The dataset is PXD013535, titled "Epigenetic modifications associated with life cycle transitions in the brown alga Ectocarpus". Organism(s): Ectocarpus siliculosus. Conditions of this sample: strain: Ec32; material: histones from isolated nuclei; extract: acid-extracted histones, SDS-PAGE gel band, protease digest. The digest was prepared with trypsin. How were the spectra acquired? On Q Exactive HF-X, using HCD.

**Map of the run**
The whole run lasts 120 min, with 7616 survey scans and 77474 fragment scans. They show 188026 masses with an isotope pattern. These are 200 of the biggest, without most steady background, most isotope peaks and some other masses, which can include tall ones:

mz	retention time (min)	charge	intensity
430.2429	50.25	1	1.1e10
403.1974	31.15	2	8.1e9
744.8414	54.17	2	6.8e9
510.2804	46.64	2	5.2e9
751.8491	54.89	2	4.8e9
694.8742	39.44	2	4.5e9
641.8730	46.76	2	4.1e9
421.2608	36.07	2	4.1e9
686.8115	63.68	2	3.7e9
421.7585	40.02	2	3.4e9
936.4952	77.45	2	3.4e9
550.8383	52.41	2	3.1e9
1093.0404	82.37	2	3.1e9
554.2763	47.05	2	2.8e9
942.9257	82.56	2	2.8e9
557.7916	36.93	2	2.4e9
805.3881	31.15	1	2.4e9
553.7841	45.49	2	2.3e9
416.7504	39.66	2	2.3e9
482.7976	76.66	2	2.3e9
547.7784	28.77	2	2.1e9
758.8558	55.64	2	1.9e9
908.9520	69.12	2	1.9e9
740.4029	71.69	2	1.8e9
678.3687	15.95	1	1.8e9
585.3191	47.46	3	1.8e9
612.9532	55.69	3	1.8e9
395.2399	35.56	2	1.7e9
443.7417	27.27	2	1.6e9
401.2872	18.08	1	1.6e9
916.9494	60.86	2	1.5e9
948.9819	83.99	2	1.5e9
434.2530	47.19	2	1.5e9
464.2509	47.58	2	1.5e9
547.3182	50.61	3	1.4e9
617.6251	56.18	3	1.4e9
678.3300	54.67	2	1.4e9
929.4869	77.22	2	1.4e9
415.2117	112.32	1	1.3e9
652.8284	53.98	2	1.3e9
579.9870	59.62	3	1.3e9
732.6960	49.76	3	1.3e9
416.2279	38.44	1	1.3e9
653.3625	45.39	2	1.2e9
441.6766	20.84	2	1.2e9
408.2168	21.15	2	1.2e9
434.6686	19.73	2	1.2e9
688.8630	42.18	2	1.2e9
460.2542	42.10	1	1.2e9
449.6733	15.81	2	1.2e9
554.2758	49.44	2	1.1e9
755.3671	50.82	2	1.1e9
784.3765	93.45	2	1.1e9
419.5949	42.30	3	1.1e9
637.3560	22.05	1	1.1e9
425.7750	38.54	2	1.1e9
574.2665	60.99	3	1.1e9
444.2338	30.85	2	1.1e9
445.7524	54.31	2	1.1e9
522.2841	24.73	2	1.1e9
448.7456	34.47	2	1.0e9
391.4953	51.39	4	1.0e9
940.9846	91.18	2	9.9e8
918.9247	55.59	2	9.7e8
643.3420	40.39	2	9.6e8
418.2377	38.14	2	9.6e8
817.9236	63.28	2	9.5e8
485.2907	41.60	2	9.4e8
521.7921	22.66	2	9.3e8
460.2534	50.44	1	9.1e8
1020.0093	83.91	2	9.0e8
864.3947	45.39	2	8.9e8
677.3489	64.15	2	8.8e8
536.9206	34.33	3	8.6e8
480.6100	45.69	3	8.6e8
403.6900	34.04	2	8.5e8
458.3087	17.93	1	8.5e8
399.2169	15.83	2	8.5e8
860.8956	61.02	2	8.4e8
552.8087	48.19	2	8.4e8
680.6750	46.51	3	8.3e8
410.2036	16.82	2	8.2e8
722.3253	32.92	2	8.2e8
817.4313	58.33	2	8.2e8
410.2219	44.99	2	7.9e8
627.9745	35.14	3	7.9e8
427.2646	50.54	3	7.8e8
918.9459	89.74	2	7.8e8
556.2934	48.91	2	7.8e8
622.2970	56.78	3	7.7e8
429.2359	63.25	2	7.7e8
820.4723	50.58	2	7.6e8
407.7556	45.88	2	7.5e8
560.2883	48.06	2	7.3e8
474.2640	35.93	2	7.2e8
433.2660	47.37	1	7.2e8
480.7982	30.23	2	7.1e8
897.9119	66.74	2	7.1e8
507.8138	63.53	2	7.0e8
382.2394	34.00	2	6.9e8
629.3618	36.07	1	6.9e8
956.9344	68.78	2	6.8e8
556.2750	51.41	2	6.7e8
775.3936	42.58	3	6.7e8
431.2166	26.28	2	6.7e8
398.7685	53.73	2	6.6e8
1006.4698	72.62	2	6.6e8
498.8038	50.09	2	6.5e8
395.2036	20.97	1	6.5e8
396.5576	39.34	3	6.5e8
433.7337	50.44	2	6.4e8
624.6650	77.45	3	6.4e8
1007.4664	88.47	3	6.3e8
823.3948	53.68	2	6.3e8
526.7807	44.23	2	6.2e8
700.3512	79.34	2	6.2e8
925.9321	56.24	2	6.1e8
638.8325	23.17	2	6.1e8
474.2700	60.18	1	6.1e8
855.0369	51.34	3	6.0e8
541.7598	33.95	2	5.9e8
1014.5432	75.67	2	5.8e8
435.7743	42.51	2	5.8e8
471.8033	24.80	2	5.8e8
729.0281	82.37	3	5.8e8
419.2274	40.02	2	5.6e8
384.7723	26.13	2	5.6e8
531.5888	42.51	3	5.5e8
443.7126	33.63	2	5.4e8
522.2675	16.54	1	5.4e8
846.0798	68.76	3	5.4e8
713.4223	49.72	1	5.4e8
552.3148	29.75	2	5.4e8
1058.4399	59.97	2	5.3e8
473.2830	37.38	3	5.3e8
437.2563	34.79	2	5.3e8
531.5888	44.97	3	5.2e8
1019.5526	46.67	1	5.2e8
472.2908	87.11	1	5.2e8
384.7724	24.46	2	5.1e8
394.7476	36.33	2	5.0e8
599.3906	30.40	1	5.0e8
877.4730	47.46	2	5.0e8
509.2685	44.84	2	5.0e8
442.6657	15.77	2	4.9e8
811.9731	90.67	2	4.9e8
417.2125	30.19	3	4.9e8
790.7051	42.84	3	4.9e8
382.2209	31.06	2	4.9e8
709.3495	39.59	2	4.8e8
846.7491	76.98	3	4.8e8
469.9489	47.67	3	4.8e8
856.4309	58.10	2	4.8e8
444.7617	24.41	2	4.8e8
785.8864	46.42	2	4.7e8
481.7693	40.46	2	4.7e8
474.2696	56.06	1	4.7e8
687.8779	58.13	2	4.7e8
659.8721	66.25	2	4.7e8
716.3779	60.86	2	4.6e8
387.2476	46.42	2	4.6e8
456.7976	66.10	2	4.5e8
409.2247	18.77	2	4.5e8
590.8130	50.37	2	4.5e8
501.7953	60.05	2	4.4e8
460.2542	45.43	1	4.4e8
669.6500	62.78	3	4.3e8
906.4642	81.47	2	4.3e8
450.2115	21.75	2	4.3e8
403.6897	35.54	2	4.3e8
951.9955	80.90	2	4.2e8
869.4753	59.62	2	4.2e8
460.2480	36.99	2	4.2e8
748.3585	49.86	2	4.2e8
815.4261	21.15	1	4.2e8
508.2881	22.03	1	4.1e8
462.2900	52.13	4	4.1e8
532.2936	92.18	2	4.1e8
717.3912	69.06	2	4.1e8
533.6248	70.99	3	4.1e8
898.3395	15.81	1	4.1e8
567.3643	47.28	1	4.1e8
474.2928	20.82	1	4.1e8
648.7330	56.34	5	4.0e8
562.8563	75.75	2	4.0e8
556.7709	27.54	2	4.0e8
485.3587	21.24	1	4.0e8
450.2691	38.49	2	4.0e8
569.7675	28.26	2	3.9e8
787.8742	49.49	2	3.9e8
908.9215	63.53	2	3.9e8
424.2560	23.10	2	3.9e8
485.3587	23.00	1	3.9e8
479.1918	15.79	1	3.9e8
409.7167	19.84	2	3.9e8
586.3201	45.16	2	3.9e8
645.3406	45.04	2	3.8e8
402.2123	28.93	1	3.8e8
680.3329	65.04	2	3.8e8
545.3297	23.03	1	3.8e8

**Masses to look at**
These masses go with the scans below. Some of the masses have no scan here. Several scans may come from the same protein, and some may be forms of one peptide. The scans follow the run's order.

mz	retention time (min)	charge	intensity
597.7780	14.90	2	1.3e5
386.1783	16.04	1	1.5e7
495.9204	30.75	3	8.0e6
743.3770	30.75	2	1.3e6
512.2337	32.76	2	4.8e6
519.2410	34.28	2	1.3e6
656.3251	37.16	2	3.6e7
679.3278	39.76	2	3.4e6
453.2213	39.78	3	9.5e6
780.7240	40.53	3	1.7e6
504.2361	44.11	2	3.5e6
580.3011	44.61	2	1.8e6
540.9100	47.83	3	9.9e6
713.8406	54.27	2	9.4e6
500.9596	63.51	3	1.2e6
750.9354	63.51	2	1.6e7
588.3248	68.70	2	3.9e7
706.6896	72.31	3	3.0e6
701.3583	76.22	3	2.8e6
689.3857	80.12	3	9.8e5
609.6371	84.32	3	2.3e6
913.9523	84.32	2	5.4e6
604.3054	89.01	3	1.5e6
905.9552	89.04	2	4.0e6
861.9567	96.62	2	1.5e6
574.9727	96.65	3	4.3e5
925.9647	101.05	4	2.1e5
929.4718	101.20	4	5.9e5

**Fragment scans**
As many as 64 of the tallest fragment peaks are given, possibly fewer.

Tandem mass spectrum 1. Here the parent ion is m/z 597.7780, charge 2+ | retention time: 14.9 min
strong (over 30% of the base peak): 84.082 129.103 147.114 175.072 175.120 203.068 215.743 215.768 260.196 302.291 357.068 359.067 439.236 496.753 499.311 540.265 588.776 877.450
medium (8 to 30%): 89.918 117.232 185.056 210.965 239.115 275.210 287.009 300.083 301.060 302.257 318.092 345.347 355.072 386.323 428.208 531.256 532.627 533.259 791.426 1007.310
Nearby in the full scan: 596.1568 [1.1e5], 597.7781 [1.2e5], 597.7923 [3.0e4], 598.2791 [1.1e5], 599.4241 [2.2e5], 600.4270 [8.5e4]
Matched peaks: nothing assigned
ID: unknown

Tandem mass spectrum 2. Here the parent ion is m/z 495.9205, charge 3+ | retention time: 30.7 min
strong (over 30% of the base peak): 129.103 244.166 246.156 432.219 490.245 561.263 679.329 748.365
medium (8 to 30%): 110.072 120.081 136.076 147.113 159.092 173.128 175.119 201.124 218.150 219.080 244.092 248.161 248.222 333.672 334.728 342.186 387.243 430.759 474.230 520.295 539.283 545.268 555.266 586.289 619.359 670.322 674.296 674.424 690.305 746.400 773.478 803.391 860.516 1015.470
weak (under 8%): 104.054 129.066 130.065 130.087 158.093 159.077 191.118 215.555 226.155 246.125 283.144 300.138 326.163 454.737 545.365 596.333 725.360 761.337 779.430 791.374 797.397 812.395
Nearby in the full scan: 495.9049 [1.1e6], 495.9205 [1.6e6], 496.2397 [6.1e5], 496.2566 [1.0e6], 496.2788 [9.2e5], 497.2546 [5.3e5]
Matched peaks: 158.093 -> b2^2; 159.092 -> immonium W; 175.119 -> y1; 246.156 -> y2; 333.672 -> b5-17^2; 342.186 -> b5^2; 432.219 -> y4; 454.737 -> b7-17^2; 490.245 -> p-17^3; 555.266 -> int WRPD; 561.263 -> y5; 586.289 -> y10^2; 670.322 -> y11-18^2; 679.329 -> y11^2; 690.305 -> y6; 803.391 -> y7; 1015.470 -> y9
ID: KWRPDLEEGEAR
Confidence in the match: 99%
Source protein: Proteasome subunit beta (Psb4, D8LRR1)
Another precursor seems to contribute: SRTEAESWYQTK (3+, m/z 495.90): 147.113 -> y1; 248.161 -> y2; 474.230 -> b4; 539.283 -> y4; 545.268 -> b5; 725.360 -> y5; 761.337 -> b7; 812.395 -> y6

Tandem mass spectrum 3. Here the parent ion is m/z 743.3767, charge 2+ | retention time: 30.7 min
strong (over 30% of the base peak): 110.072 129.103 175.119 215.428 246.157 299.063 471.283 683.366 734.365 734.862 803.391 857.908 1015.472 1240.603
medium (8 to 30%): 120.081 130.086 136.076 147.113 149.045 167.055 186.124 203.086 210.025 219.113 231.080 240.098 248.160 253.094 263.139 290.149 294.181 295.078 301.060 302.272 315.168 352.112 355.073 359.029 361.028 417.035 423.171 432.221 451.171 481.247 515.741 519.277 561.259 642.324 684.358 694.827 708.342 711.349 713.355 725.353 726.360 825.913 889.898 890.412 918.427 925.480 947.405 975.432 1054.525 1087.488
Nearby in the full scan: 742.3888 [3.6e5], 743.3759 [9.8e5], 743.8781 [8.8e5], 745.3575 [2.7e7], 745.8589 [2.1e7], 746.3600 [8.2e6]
Same neutral mass as scan 2, at another charge and at about the same time. Shared peaks include that scan's y1, y2, y4, y5, y7 and y9.
Matched peaks: 175.119 -> y1; 246.157 -> y2; 432.221 -> y4; 471.283 -> b3; 561.259 -> y5; 683.366 -> b5; 734.365 -> p-18^2; 734.862 -> p-17^2; 803.391 -> y7; 918.427 -> y8; 925.480 -> b7; 1015.472 -> y9; 1054.525 -> b8; 1240.603 -> b10
ID: KWRPDLEEGEAR
Confidence in the match: 99%
Source protein: Proteasome subunit beta (Psb4, D8LRR1)

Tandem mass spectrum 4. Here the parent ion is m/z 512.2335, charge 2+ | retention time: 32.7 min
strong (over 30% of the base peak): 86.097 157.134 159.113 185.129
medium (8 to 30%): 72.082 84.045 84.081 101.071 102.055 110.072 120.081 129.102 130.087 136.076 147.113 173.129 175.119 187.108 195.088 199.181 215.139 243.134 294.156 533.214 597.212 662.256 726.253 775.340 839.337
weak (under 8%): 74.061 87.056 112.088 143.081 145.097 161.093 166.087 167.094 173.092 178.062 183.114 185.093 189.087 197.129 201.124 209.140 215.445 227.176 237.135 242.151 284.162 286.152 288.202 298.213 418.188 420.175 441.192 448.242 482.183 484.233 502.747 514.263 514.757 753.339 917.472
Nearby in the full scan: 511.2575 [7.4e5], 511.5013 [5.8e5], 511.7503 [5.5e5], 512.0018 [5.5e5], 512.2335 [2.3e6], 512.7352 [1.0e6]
Matched peaks: 84.045 -> immonium E-18; 86.097 -> immonium L/I; 102.055 -> immonium E; 112.088 -> immonium R-17; 157.134 -> a2; 175.119 -> y1; 185.129 -> b2; 199.181 -> int LL-28; 215.139 -> int LE-28; 227.176 -> int LL; 243.134 -> int LE; 298.213 -> b3; 418.188 -> y3-64; 420.175 -> y6^2; 482.183 -> y3; 533.214 -> y4-64; 597.212 -> y4; 662.256 -> y5-64; 726.253 -> y5; 775.340 -> y6-64; 839.337 -> y6
ID: ALLEDC(+57.02)M(+15.99)R
Confidence in the match: 99%
Source protein: Proteasome subunit beta (Psb4, D8LRR1)

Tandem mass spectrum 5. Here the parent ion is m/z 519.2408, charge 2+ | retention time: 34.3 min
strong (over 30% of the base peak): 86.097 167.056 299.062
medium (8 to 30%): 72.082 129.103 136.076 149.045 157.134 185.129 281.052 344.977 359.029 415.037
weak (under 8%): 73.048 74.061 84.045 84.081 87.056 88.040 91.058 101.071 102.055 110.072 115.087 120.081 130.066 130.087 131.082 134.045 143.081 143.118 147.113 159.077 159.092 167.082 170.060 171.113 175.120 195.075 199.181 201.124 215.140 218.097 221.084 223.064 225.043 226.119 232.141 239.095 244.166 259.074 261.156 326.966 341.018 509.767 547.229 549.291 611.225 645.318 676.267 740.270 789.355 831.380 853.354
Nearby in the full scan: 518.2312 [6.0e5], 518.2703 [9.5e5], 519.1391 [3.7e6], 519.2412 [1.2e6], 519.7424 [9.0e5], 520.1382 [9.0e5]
Matched peaks: 84.045 -> immonium E-18; 86.097 -> immonium L/I; 88.040 -> immonium D; 102.055 -> immonium E; 157.134 -> a2; 175.120 -> y1; 185.129 -> b2; 547.229 -> y4-64; 611.225 -> y4; 740.270 -> y5; 789.355 -> y6-64; 853.354 -> y6
ID: ALLEDC(+71.04)M(+15.99)R
Confidence in the match: 40%
Next best: something else (confidence 60%)
Source protein: Proteasome subunit beta (Psb4, D8LRR1), if the peptide is right

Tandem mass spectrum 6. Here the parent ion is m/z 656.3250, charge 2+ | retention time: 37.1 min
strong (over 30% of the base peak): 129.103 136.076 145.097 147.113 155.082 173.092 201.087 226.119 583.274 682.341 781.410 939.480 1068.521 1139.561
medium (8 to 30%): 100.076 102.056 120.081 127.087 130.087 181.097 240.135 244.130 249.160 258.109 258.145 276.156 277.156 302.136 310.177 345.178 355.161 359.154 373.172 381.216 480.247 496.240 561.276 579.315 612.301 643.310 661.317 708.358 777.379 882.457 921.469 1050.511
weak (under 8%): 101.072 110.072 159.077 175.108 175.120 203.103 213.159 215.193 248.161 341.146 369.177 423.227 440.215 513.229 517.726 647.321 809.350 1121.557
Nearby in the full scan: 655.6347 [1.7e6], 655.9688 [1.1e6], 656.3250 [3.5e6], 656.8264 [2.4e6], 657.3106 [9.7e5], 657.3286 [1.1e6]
Matched peaks: 102.056 -> immonium E; 129.103 -> y1-18; 130.087 -> y1-17; 136.076 -> immonium Y; 145.097 -> a2; 147.113 -> y1; 155.082 -> b2-18; 159.077 -> int GT; 173.092 -> b2; 201.087 -> int AE; 226.119 -> b3-18; 240.135 -> int GTV-18; 244.130 -> b3; 258.109 -> int AEG; 258.145 -> int GTV; 302.136 -> int TAE; 310.177 -> y2; 345.178 -> a4; 355.161 -> b4-18; 359.154 -> int TAEG; 373.172 -> b4; 381.216 -> y3; 496.240 -> y4; 513.229 -> b6-18; 561.276 -> y11-18^2; 583.274 -> y5; 612.301 -> b7-18; 647.321 -> p-18^2; 682.341 -> y6; 781.410 -> y7; 882.457 -> y8; 921.469 -> y9-18; 939.480 -> y9; 1050.511 -> y10-18; 1068.521 -> y10; 1121.557 -> y11-18; 1139.561 -> y11
ID: ATAEGTVVSDAYK
Confidence in the match: 99%
Source protein: Proteasome subunit beta (Psb4, D8LRR1)

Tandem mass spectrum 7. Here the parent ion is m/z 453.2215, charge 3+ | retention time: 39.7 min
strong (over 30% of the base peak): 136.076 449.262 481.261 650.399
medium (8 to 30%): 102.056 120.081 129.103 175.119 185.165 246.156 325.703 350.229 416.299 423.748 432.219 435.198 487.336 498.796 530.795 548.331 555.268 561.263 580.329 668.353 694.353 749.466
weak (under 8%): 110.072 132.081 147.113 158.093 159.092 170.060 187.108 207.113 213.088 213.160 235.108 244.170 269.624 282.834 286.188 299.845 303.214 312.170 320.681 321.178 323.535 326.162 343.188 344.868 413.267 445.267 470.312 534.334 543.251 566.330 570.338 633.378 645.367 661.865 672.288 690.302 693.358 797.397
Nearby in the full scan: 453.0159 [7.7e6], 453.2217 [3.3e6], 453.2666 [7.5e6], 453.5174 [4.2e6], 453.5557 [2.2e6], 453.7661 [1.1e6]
Relative to scan 3, the neutral mass is about 128.10 Da lighter. The peaks in common include scan 3's y1, y2, y4 and y5. Moved by the same mass: scan 3's b3 to 343.188 (b2 here), b5 to 555.268 (b4 here), b7 to 797.397 (b6 here).
Matched peaks: 102.056 -> immonium E; 158.093 -> y1-17; 159.092 -> immonium W; 175.119 -> y1; 246.156 -> y2; 269.624 -> b4-17^2; 326.162 -> b2-17; 343.188 -> b2; 432.219 -> y4; 543.251 -> y5-18; 555.268 -> b4; 561.263 -> y5; 668.353 -> b5; 672.288 -> y6-18; 690.302 -> y6; 797.397 -> b6
ID: WRPDLEEGEAR
Confidence in the match: 99%
Source protein: Proteasome subunit beta (Psb4, D8LRR1)

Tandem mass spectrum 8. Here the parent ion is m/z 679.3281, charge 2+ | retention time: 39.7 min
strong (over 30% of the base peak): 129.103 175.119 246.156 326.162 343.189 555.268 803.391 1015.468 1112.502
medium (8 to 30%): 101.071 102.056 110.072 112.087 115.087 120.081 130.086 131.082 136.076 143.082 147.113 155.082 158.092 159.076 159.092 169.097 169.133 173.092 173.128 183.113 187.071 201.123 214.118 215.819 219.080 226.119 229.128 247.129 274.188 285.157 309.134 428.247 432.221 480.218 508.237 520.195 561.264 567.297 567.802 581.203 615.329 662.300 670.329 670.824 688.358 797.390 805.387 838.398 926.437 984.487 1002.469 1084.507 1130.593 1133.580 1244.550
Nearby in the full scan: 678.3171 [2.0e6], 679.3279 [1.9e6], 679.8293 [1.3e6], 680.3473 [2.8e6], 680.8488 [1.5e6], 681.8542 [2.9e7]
The same neutral mass as scan 7, at another charge and at about the same time. Recurring here: scan 7's b2, b4, b6, y1, y2, y4 and y5.
Matched peaks: 102.056 -> immonium E; 112.087 -> immonium R-17; 158.092 -> y1-17; 159.076 -> int EG-28; 159.092 -> immonium W; 175.119 -> y1; 187.071 -> int EG; 229.128 -> y2-17; 246.156 -> y2; 326.162 -> b2-17; 343.189 -> b2; 432.221 -> y4; 508.237 -> y9^2; 555.268 -> b4; 561.264 -> y5; 670.329 -> p-18^2; 797.390 -> b6; 803.391 -> y7; 926.437 -> b7; 1015.468 -> y9; 1084.507 -> a9; 1112.502 -> b9
ID: WRPDLEEGEAR
Confidence in the match: 99%
Source protein: Proteasome subunit beta (Psb4, D8LRR1)

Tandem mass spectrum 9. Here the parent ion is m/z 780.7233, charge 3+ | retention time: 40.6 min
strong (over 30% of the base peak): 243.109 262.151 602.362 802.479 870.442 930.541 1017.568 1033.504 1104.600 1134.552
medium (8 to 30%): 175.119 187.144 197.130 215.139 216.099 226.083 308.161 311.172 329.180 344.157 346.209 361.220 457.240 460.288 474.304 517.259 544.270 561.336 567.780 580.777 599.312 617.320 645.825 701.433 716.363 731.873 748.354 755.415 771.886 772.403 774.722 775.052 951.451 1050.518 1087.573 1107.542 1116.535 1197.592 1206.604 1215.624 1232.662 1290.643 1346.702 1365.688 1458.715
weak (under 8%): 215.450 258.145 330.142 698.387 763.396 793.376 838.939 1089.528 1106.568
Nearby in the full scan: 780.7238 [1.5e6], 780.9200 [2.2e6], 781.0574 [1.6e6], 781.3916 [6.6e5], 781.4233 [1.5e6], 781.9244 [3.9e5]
Matched peaks: nothing assigned
ID: no confident match

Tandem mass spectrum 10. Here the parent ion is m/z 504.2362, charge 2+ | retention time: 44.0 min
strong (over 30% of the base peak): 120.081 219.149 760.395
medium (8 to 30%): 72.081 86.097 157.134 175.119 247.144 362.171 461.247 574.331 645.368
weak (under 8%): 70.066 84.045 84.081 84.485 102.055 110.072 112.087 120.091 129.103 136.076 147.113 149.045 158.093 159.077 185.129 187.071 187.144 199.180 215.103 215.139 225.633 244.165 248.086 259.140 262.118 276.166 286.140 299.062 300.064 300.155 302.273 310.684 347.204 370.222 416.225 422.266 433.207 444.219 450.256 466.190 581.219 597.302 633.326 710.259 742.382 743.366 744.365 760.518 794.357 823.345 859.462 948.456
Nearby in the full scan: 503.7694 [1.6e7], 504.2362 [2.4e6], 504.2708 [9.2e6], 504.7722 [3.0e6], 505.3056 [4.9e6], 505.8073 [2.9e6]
Relative to scan 4, the neutral mass is about 15.99 Da lighter. Recurring here: scan 4's b2 and y1. Moved by the same mass: that scan's y3 to 466.190, y4 to 581.219, y5 to 710.259, y6 to 823.345.
Matched peaks: 84.045 -> immonium E-18; 86.097 -> immonium L/I; 102.055 -> immonium E; 112.087 -> immonium R-17; 157.134 -> a2; 158.093 -> y1-17; 175.119 -> y1; 185.129 -> b2; 466.190 -> y3; 581.219 -> y4; 710.259 -> y5; 823.345 -> y6
ID: ALLEDC(+57.02)MR
Confidence in the match: 90%
Source protein: Proteasome subunit beta (Psb4, D8LRR1)
Another precursor seems to contribute: FVDALNATR (2+, m/z 503.77): 247.144 -> b2; 276.166 -> y2; 347.204 -> y3; 362.171 -> b3; 433.207 -> b4; 461.247 -> y4; 574.331 -> y5; 645.368 -> y6; 760.395 -> y7; 859.462 -> y8

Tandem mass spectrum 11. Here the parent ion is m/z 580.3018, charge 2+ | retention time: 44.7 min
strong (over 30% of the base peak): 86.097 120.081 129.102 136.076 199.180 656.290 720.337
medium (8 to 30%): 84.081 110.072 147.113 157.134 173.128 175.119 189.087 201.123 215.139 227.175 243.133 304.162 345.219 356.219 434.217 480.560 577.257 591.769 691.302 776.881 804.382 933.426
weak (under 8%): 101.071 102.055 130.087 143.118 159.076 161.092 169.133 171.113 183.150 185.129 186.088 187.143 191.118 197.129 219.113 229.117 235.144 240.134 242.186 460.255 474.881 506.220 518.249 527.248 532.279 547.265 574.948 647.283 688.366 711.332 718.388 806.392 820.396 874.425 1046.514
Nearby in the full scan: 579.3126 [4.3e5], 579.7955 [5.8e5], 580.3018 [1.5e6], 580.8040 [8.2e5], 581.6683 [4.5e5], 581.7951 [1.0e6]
Matched peaks: 86.097 -> immonium L/I; 102.055 -> immonium E; 175.119 -> y1; 199.180 -> a2; 227.175 -> b2; 304.162 -> y2; 356.219 -> b3; 506.220 -> y4; 577.257 -> y5; 691.302 -> y6; 804.382 -> y7; 933.426 -> y8; 1046.514 -> y9
ID: ILELNASDER
Confidence in the match: 99%
Source protein: AAA+ ATPase domain-containing protein (Esi_0078_0015, D8LT29)

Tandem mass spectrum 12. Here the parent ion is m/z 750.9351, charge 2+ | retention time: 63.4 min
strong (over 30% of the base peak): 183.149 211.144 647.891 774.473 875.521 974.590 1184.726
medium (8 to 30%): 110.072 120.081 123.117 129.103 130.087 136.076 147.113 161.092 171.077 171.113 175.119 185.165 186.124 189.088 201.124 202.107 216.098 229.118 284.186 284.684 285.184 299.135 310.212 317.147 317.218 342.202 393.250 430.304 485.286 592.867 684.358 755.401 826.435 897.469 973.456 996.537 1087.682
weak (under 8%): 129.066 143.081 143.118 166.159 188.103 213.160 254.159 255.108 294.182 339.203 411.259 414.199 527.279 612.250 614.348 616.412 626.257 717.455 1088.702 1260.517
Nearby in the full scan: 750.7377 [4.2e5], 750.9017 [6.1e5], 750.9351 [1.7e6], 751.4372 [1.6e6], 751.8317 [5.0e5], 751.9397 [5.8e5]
Matched peaks: 129.103 -> y1-18; 130.087 -> y1-17; 143.118 -> int LG-28; 147.113 -> y1; 161.092 -> a2; 171.077 -> b2-18; 171.113 -> int LG; 183.149 -> int PI-28; 185.165 -> int IV-28; 188.103 -> int SQ-28; 189.088 -> b2; 201.124 -> int VT; 211.144 -> int PI; 213.160 -> int IV; 216.098 -> int SQ; 299.135 -> b3-18; 310.212 -> int PIV; 317.147 -> b3; 317.218 -> y3; 339.203 -> int QPI; 411.259 -> int PIVT; 414.199 -> b4; 430.304 -> y4; 527.279 -> b5; 592.867 -> y12^2; 647.891 -> y13-18^2; 717.455 -> y7; 774.473 -> y8; 875.521 -> y9; 974.590 -> y10; 1087.682 -> y11; 1184.726 -> y12
ID: TSQPIVTGTSVLGIK
Confidence in the match: 99%
Source protein: Proteasome subunit beta (Psb4, D8LRR1)

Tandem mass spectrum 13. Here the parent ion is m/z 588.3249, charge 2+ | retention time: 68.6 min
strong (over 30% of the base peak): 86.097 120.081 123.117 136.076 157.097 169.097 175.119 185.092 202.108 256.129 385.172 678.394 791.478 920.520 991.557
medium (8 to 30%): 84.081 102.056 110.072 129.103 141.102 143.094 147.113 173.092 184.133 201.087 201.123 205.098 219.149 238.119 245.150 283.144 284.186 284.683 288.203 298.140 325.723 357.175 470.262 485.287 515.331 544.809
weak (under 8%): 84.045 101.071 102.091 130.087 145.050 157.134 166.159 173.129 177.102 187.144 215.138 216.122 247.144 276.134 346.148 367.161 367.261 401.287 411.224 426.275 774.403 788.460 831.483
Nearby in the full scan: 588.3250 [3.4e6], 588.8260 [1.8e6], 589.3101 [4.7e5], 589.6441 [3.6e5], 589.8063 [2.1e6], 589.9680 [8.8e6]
Matched peaks: 84.045 -> immonium E-18; 86.097 -> immonium L/I; 102.056 -> immonium E; 136.076 -> immonium Y; 141.102 -> int PA-28; 157.097 -> a2; 169.097 -> int PA; 173.092 -> int AE-28; 175.119 -> y1; 185.092 -> b2; 201.087 -> int AE; 238.119 -> b3-18; 256.129 -> b3; 288.203 -> y2; 298.140 -> int PAE; 357.175 -> a4; 367.161 -> b4-18; 385.172 -> b4; 401.287 -> y3; 411.224 -> int PAEI; 515.331 -> y4; 544.809 -> y9^2; 678.394 -> y5; 791.478 -> y6; 920.520 -> y7; 991.557 -> y8
ID: SPAEIYNLLR
Confidence in the match: 99%
Source protein: Proteasome subunit beta (Psb4, D8LRR1)

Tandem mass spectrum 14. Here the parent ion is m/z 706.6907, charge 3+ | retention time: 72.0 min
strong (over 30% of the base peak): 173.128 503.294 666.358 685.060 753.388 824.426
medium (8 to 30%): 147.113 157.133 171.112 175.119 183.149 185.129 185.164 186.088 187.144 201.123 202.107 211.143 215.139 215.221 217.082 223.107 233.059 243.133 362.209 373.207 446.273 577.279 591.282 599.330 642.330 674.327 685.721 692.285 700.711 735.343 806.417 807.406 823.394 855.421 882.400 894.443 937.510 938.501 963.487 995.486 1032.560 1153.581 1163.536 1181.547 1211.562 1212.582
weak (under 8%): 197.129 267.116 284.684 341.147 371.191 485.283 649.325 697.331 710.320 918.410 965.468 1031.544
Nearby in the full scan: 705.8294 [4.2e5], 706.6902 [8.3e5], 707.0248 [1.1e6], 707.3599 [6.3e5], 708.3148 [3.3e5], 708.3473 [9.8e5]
Matched peaks: 157.133 -> int LA-28; 173.128 -> int SL-28; 175.119 -> y1; 185.129 -> int LA; 187.144 -> int TL-28; 197.129 -> int TL-18; 201.123 -> int SL; 215.139 -> int TL; 217.082 -> int DT; 371.191 -> int LAAD; 373.207 -> int TLAS; 446.273 -> y4; 485.283 -> y5-18; 503.294 -> y5; 591.282 -> b11^2; 649.325 -> y6-17; 666.358 -> y6; 674.327 -> b13-18^2; 710.320 -> b6; 753.388 -> y7; 806.417 -> y8-18; 807.406 -> y8-17; 823.394 -> b7; 824.426 -> y8; 894.443 -> b8; 937.510 -> y9; 965.468 -> b9; 1153.581 -> y11; 1163.536 -> b11-18; 1181.547 -> b11
ID: YKDGVM(+15.99)LAADTLASYGSLAR
Confidence in the match: 99%
Source protein: Proteasome subunit beta (Psb4, D8LRR1)

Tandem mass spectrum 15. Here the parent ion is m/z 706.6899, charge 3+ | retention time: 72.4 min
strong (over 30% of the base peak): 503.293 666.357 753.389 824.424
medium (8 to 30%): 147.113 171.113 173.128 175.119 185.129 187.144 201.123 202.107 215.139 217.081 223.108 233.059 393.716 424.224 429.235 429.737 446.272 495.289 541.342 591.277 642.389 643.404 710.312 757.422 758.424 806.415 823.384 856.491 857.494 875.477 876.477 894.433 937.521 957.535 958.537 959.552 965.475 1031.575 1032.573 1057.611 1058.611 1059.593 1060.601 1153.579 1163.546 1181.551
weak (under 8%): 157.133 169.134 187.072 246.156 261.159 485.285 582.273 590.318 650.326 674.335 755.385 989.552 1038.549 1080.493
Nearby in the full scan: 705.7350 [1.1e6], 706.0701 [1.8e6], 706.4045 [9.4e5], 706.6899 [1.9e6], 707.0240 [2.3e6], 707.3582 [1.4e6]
Same precursor as scan 14 and at about the same time. Shared peaks include that scan's b11^2, y1, y4, y5, y6, y7, y8 and y11.
Matched peaks: 157.133 -> int LA-28; 173.128 -> int SL-28; 175.119 -> y1; 185.129 -> int LA; 187.072 -> int AD; 187.144 -> int TL-28; 201.123 -> int SL; 215.139 -> int TL; 217.081 -> int DT; 246.156 -> y2; 446.272 -> y4; 485.285 -> y5-18; 503.293 -> y5; 582.273 -> b11-18^2; 591.277 -> b11^2; 666.357 -> y6; 674.335 -> b13-18^2; 710.312 -> b6; 753.389 -> y7; 806.415 -> y8-18; 824.424 -> y8; 894.433 -> b8; 965.475 -> b9; 1038.549 -> y10; 1080.493 -> b10; 1153.579 -> y11; 1163.546 -> b11-18; 1181.551 -> b11
ID: YKDGVM(+15.99)LAADTLASYGSLAR
Confidence in the match: 99%
Source protein: Proteasome subunit beta (Psb4, D8LRR1)
Another precursor seems to contribute: RALAAGYTALAVTVDTPVLGR (3+, m/z 705.74): 541.342 -> y5; 642.389 -> y6; 757.422 -> y7; 856.491 -> y8; 875.477 -> b9; 957.535 -> y9; 1059.593 -> b11

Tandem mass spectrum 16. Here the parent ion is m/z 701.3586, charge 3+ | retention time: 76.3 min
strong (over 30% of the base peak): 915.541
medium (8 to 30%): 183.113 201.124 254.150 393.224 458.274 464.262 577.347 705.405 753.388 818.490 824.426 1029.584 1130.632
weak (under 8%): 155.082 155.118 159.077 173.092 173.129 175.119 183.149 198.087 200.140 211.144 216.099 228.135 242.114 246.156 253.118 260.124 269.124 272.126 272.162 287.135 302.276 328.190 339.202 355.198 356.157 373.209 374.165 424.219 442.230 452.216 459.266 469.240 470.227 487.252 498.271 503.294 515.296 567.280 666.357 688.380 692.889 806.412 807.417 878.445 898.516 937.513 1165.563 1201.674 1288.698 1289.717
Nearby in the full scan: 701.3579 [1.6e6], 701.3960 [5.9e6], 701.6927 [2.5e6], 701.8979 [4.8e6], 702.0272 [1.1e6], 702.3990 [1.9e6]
Against scan 15, this peptide measures about 15.99 Da lighter. Shared peaks include that scan's y1, y2, y5, y6, y7 and y8. Shifted by that mass: that scan's b8 to 878.445, b11 to 1165.563.
Matched peaks: 175.119 -> y1; 246.156 -> y2; 503.294 -> y5; 666.357 -> y6; 753.388 -> y7; 806.412 -> y8-18; 824.426 -> y8; 878.445 -> b8; 937.513 -> y9; 1165.563 -> b11
ID: YKDGVMLAADTLASYGSLAR
Confidence in the match: 90%
Source protein: Proteasome subunit beta (Psb4, D8LRR1)
Another precursor seems to contribute: LSATNPLQLAFAR (2+, m/z 701.40): 201.124 -> b2; 272.162 -> b3; 373.209 -> b4; 393.224 -> y3; 464.262 -> y4; 487.252 -> b5; 577.347 -> y5; 705.405 -> y6; 818.490 -> y7; 915.541 -> y8; 1029.584 -> y9; 1130.632 -> y10; 1201.674 -> y11; 1288.698 -> y12

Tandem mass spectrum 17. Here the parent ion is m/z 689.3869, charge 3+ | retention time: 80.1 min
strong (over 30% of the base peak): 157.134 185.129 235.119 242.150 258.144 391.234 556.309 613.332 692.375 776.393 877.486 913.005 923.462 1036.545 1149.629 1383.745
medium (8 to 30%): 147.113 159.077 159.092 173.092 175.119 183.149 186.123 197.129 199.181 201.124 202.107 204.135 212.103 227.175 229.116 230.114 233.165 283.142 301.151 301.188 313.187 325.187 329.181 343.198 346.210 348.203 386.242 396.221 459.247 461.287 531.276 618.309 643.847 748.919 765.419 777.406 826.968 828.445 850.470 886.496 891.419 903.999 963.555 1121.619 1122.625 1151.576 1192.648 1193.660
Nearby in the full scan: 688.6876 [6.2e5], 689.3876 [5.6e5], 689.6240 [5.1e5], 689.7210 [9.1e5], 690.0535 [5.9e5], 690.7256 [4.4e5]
Matched peaks: 147.113 -> y1; 159.077 -> int TG; 173.092 -> y4-17^2; 186.123 -> y2-18; 199.181 -> int LL-28; 204.135 -> y2; 212.103 -> int ATG-18; 227.175 -> int LL; 230.114 -> int ATG; 235.119 -> int PH; 242.150 -> b3; 258.144 -> int TGV; 313.187 -> b4; 329.181 -> int ATGV; 348.203 -> int LPH; 396.221 -> b5-18; 461.287 -> int LPHL; 556.309 -> y6; 613.332 -> y7; 643.847 -> y12^2; 692.375 -> y13^2; 748.919 -> y14^2; 776.393 -> y8; 826.968 -> y16^2; 877.486 -> y17^2; 903.999 -> y18-18^2; 913.005 -> y18^2; 923.462 -> y9; 1036.545 -> y10; 1149.629 -> y11; 1383.745 -> y13
ID: GAIATGVLPHLLFYGPPGTGK
Confidence in the match: 99%
Source protein: AAA+ ATPase domain-containing protein (Esi_0078_0015, D8LT29)
Another precursor seems to contribute: ALASAIDYLIQAK (2+, m/z 688.89): 185.129 -> b2; 343.198 -> b4; 346.210 -> y3; 850.470 -> y7; 963.555 -> y8; 1121.619 -> y10

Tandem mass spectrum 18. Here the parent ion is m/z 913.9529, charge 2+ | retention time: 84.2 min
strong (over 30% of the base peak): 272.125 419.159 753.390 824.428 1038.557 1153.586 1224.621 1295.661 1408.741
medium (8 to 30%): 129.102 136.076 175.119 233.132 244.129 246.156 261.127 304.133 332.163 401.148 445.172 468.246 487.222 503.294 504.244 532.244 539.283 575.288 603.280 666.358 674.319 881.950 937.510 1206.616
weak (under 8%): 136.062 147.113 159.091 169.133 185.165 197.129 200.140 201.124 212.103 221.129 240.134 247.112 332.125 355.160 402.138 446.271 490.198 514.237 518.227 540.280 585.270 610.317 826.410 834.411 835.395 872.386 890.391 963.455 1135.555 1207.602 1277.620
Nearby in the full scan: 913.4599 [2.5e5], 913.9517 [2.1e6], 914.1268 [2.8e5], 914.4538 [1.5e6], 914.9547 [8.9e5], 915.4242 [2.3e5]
Relative to scan 15, the neutral mass is about 291.16 Da lighter. Shared peaks include that scan's y2, y4, y5, y6, y7, y8, y10 and y11. Shifted by that mass: that scan's b6 to 419.159 (b4 here), b8 to 603.280 (b6 here), b9 to 674.319 (b7 here), b11 to 890.391 (b9 here).
Matched peaks: 136.076 -> immonium Y; 175.119 -> y1; 201.124 -> int SL; 233.132 -> int M(+15.99)L-28; 244.129 -> a3; 246.156 -> y2; 247.112 -> int VM(+15.99); 261.127 -> int M(+15.99)L; 272.125 -> b3; 304.133 -> int GVM(+15.99); 332.163 -> int M(+15.99)LA; 355.160 -> b4-64; 401.148 -> b4-18; 419.159 -> b4; 446.271 -> y4; 468.246 -> b5-64; 503.294 -> y5; 514.237 -> b5-18; 532.244 -> b5; 539.283 -> b6-64; 575.288 -> a6; 585.270 -> b6-18; 603.280 -> b6; 610.317 -> b7-64; 666.358 -> y6; 674.319 -> b7; 753.390 -> y7; 824.428 -> y8; 872.386 -> b9-18; 881.950 -> p-64^2; 890.391 -> b9; 937.510 -> y9; 1038.557 -> y10; 1153.586 -> y11; 1206.616 -> y12-18; 1207.602 -> y12-17; 1224.621 -> y12; 1295.661 -> y13; 1408.741 -> y14
ID: DGVM(+15.99)LAADTLASYGSLAR
Confidence in the match: 99%
Source protein: Proteasome subunit beta (Psb4, D8LRR1)

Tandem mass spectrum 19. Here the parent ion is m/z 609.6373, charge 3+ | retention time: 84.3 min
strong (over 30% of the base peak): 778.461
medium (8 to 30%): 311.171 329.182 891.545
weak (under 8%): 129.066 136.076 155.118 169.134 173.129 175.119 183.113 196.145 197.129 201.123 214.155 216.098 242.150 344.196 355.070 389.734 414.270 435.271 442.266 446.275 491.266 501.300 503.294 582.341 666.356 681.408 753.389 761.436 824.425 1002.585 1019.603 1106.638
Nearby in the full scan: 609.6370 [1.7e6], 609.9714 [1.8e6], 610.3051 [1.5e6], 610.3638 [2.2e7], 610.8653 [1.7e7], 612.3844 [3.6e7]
Same neutral mass as scan 18, at another charge and at about the same time. Recurring here: scan 18's y1, y4, y5, y6, y7 and y8.
Matched peaks: 136.076 -> immonium Y; 175.119 -> y1; 446.275 -> y4; 503.294 -> y5; 666.356 -> y6; 753.389 -> y7; 824.425 -> y8
ID: DGVM(+15.99)LAADTLASYGSLAR
Confidence in the match: 90%
Source protein: Proteasome subunit beta (Psb4, D8LRR1)

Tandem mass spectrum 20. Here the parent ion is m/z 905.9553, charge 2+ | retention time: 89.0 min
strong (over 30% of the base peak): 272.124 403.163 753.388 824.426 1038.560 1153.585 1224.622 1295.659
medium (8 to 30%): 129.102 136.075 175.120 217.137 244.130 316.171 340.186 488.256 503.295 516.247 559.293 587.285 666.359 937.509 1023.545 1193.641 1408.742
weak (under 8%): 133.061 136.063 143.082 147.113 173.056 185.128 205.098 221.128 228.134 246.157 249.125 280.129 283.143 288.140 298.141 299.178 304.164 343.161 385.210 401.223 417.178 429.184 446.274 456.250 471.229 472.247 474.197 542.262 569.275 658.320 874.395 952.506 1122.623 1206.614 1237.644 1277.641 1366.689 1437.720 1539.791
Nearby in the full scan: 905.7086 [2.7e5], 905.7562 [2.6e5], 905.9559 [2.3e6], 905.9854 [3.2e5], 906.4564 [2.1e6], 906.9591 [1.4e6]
Against scan 19, this peptide measures about 15.99 Da lighter. The peaks in common include scan 19's y1, y4, y5, y6, y7 and y8.
Matched peaks: 136.075 -> immonium Y; 143.082 -> int AA; 173.056 -> b2; 175.120 -> y1; 185.128 -> int LA; 244.130 -> a3; 246.157 -> y2; 272.124 -> b3; 288.140 -> int GVM; 316.171 -> int MLA; 401.223 -> int GVML; 403.163 -> b4; 446.274 -> y4; 488.256 -> a5; 503.295 -> y5; 516.247 -> b5; 559.293 -> a6; 569.275 -> b6-18; 587.285 -> b6; 658.320 -> b7; 666.359 -> y6; 753.388 -> y7; 824.426 -> y8; 874.395 -> b9; 937.509 -> y9; 1038.560 -> y10; 1153.585 -> y11; 1206.614 -> y12-18; 1224.622 -> y12; 1277.641 -> y13-18; 1295.659 -> y13; 1408.742 -> y14; 1539.791 -> y15
ID: DGVMLAADTLASYGSLAR
Confidence in the match: 99%
Source protein: Proteasome subunit beta (Psb4, D8LRR1)

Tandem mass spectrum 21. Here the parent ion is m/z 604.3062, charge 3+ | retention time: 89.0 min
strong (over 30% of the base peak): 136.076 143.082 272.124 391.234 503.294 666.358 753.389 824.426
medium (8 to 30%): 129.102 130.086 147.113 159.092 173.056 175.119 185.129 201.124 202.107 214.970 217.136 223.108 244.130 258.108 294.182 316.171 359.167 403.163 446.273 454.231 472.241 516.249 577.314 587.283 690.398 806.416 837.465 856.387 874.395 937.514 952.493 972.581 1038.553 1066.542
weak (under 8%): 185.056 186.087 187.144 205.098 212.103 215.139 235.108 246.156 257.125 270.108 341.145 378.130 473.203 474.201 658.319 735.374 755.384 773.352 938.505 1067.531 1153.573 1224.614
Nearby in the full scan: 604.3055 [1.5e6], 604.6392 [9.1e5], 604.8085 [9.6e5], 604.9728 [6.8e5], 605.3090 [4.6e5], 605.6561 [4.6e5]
Same neutral mass as scan 20, in a different charge state and at about the same time. The peaks in common include that scan's y5, y6, y7, y8, y9, y10, y11 and y12.
Matched peaks: 136.076 -> immonium Y; 143.082 -> int AA; 173.056 -> b2; 175.119 -> y1; 185.129 -> int LA; 187.144 -> int TL-28; 201.124 -> int SL; 215.139 -> int TL; 244.130 -> a3; 246.156 -> y2; 258.108 -> int AAD; 272.124 -> b3; 316.171 -> int MLA; 403.163 -> b4; 446.273 -> y4; 503.294 -> y5; 516.249 -> b5; 587.283 -> b6; 658.319 -> b7; 666.358 -> y6; 735.374 -> y7-18; 753.389 -> y7; 773.352 -> b8; 806.416 -> y8-18; 824.426 -> y8; 856.387 -> b9-18; 874.395 -> b9; 937.514 -> y9; 1038.553 -> y10; 1153.573 -> y11; 1224.614 -> y12
ID: DGVMLAADTLASYGSLAR
Confidence in the match: 99%
Source protein: Proteasome subunit beta (Psb4, D8LRR1)

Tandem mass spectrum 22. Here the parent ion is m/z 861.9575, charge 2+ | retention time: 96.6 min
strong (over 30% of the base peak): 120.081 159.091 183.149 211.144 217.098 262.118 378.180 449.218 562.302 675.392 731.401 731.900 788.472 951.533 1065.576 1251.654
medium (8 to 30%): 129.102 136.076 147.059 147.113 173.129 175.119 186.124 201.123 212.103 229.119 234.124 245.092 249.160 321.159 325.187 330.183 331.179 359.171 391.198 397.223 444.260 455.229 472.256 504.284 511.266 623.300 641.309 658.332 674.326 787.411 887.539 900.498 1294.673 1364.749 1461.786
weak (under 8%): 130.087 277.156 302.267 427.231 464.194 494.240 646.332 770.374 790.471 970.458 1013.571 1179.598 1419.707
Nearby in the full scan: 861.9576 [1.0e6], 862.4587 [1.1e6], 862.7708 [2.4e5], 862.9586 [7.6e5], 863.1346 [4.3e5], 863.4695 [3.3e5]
Matched peaks: 120.081 -> immonium F; 129.102 -> y1-18; 130.087 -> y1-17; 136.076 -> immonium Y; 147.113 -> y1; 159.091 -> immonium W; 183.149 -> int PL-28; 211.144 -> int PL; 212.103 -> int NP; 234.124 -> a2; 245.092 -> b2-17; 249.160 -> int YL-28; 262.118 -> b2; 277.156 -> int YL; 321.159 -> y2; 325.187 -> int NPL; 331.179 -> a3; 359.171 -> b3; 378.180 -> y3; 391.198 -> int NYL; 397.223 -> int PLW; 444.260 -> a4; 449.218 -> y4; 455.229 -> b4-17; 464.194 -> int WNY; 472.256 -> b4; 504.284 -> int NYLL; 511.266 -> int NPLW; 562.302 -> y5; 641.309 -> b5-17; 658.332 -> b5; 674.326 -> int PLWNY; 675.392 -> y6; 731.401 -> y12^2; 731.900 -> y12^2 M+1; 787.411 -> int PLWNYL; 788.472 -> y7; 951.533 -> y8; 1065.576 -> y9; 1251.654 -> y10; 1364.749 -> y11; 1461.786 -> y12
ID: FNPLWNYLLIAGC(+71.04)K
Confidence in the match: 90%
Source protein: Proteasome subunit beta (Psb4, D8LRR1)

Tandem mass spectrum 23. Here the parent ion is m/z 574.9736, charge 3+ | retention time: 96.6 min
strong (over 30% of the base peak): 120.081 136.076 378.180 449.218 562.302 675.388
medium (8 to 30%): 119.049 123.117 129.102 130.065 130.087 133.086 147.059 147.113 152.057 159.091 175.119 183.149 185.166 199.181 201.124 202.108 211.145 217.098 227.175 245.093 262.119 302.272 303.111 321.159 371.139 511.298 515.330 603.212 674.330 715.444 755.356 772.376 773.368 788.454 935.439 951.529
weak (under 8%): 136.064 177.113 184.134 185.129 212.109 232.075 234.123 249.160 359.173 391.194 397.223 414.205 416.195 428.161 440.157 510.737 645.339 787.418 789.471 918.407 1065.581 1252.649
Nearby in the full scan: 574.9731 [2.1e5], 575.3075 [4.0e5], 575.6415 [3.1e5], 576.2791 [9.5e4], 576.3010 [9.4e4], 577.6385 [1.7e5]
Same neutral mass as scan 22, in a different charge state and at about the same time. Shared peaks include scan 22's y1, y2, y3, y4, y5, y6, y8 and y9.
Matched peaks: 120.081 -> immonium F; 129.102 -> y1-18; 130.087 -> y1-17; 136.076 -> immonium Y; 147.113 -> y1; 159.091 -> immonium W; 183.149 -> int PL-28; 185.129 -> int IA; 199.181 -> int LL-28; 211.145 -> int PL; 227.175 -> int LL; 232.075 -> int GC(+71.04); 234.123 -> a2; 245.093 -> b2-17; 262.119 -> b2; 303.111 -> int AGC(+71.04); 321.159 -> y2; 359.173 -> b3; 378.180 -> y3; 397.223 -> int PLW; 416.195 -> int IAGC(+71.04); 449.218 -> y4; 562.302 -> y5; 674.330 -> int PLWNY; 675.388 -> y6; 755.356 -> b6-17; 772.376 -> b6; 787.418 -> int PLWNYL; 918.407 -> b7-17; 935.439 -> b7; 951.529 -> y8; 1065.581 -> y9
ID: FNPLWNYLLIAGC(+71.04)K
Confidence in the match: 90%
Source protein: Proteasome subunit beta (Psb4, D8LRR1)

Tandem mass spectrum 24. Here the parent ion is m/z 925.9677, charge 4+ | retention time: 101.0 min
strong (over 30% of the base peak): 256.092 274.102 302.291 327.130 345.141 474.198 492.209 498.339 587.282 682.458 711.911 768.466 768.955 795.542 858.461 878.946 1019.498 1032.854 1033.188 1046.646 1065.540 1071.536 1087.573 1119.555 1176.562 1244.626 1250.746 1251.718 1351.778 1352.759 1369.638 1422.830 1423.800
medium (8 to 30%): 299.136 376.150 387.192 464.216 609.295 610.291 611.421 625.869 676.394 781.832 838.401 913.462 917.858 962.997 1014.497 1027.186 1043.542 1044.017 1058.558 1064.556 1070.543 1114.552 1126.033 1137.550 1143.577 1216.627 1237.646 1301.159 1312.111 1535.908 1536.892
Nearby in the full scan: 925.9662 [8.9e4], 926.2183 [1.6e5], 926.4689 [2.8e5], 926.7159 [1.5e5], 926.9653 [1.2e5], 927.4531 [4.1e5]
Matched peaks: 256.092 -> b3-18; 274.102 -> b3; 327.130 -> b4-18; 345.141 -> b4; 464.216 -> a5; 474.198 -> b5-18; 492.209 -> b5; 498.339 -> y4; 587.282 -> b6-18; 611.421 -> y5; 625.869 -> y12^2; 676.394 -> y13^2; 682.458 -> y6; 711.911 -> y14^2; 768.466 -> y15^2; 795.542 -> y7; 913.462 -> y25^3; 1032.854 -> y29^3; 1033.188 -> y29^3 M+1; 1046.646 -> y10; 1070.543 -> y30^3; 1119.555 -> y31^3; 1244.626 -> y23^2; 1250.746 -> y12; 1301.159 -> y24^2; 1351.778 -> y13; 1422.830 -> y14; 1535.908 -> y15
ID: DGTAFLGSVDHIGTC(+57.02)YEDNILATGFGGHLALPILR
Confidence in the match: 90%
Source protein: Proteasome subunit beta (Psb4, D8LRR1)

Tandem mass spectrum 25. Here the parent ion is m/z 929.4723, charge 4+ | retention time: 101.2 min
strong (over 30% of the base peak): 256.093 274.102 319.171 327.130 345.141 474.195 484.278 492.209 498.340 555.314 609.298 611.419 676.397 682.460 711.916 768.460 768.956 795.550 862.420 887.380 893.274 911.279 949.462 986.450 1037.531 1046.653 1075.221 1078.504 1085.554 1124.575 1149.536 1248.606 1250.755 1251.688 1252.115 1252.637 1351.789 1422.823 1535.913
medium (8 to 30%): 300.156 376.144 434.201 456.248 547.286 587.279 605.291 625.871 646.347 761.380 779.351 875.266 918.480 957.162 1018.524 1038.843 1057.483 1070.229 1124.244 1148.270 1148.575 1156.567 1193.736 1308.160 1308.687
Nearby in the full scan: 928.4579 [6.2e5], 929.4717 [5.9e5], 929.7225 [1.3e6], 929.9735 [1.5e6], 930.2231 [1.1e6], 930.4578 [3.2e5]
Matched peaks: 256.093 -> b3-18; 274.102 -> b3; 327.130 -> b4-18; 345.141 -> b4; 456.248 -> int DNIL; 474.195 -> b5-18; 492.209 -> b5; 498.340 -> y4; 587.279 -> b6-18; 605.291 -> b6; 611.419 -> y5; 625.871 -> y12^2; 676.397 -> y13^2; 682.460 -> y6; 711.916 -> y14^2; 768.460 -> y15^2; 768.956 -> y15^2 M+1; 795.550 -> y7; 1018.524 -> y28^3; 1037.531 -> y29^3; 1046.653 -> y10; 1075.221 -> y30^3; 1124.244 -> y31^3; 1124.575 -> y31^3 M+1; 1193.736 -> y11; 1250.755 -> y12; 1308.160 -> y24^2; 1351.789 -> y13; 1422.823 -> y14; 1535.913 -> y15
ID: DGTAFLGSVDHIGTC(+71.04)YEDNILATGFGGHLALPILR
Confidence in the match: 30%
Next best: something else (confidence 70%)
Source protein: Proteasome subunit beta (Psb4, D8LRR1), if the peptide is right

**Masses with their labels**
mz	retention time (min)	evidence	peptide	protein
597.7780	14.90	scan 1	unknown	-
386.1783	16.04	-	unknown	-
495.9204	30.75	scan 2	KWRPDLEEGEAR	Psb4
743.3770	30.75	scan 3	KWRPDLEEGEAR	Psb4
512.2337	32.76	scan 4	ALLEDC(+57.02)M(+15.99)R	Psb4
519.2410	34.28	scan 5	ALLEDC(+71.04)M(+15.99)R (only a guess)	Psb4, if the peptide is right
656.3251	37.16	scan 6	ATAEGTVVSDAYK	Psb4
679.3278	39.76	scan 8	WRPDLEEGEAR	Psb4
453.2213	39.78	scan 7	WRPDLEEGEAR	Psb4
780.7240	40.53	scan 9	unknown	-
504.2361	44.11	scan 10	ALLEDC(+57.02)MR	Psb4
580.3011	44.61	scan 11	ILELNASDER	AAA+ ATPase domain-containing protein (D8LT29)
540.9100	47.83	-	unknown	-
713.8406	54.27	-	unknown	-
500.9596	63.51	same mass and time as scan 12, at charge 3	TSQPIVTGTSVLGIK	Psb4
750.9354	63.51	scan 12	TSQPIVTGTSVLGIK	Psb4
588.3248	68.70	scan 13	SPAEIYNLLR	Psb4
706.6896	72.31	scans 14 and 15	YKDGVM(+15.99)LAADTLASYGSLAR	Psb4
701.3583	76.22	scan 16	YKDGVMLAADTLASYGSLAR	Psb4
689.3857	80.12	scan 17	GAIATGVLPHLLFYGPPGTGK	AAA+ ATPase domain-containing protein (D8LT29)
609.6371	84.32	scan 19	DGVM(+15.99)LAADTLASYGSLAR	Psb4
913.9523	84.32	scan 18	DGVM(+15.99)LAADTLASYGSLAR	Psb4
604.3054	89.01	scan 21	DGVMLAADTLASYGSLAR	Psb4
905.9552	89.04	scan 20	DGVMLAADTLASYGSLAR	Psb4
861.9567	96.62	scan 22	FNPLWNYLLIAGC(+71.04)K	Psb4
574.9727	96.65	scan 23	FNPLWNYLLIAGC(+71.04)K	Psb4
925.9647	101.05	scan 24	DGTAFLGSVDHIGTC(+57.02)YEDNILATGFGGHLALPILR	Psb4
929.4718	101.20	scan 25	DGTAFLGSVDHIGTC(+71.04)YEDNILATGFGGHLALPILR (only a guess)	Psb4, if the peptide is right

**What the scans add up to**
- Scans 2, 3, 4, 6, 7, 8, 10, 12, 13, 14, 15, 16, 18, 19, 20, 21, 22, 23 and 24: 10 peptides of Proteasome subunit beta (Psb4, D8LRR1). These scans cover residues 27-61, 110-119, 129-142, 144-178, 180-199 and 217-229 of its 252 residues. Scans 5 and 25 may belong here too.
- Scans 11 and 17: 2 peptides of AAA+ ATPase domain-containing protein (Esi_0078_0015, D8LT29). These scans cover residues 54-74 and 95-104 of its 354 residues.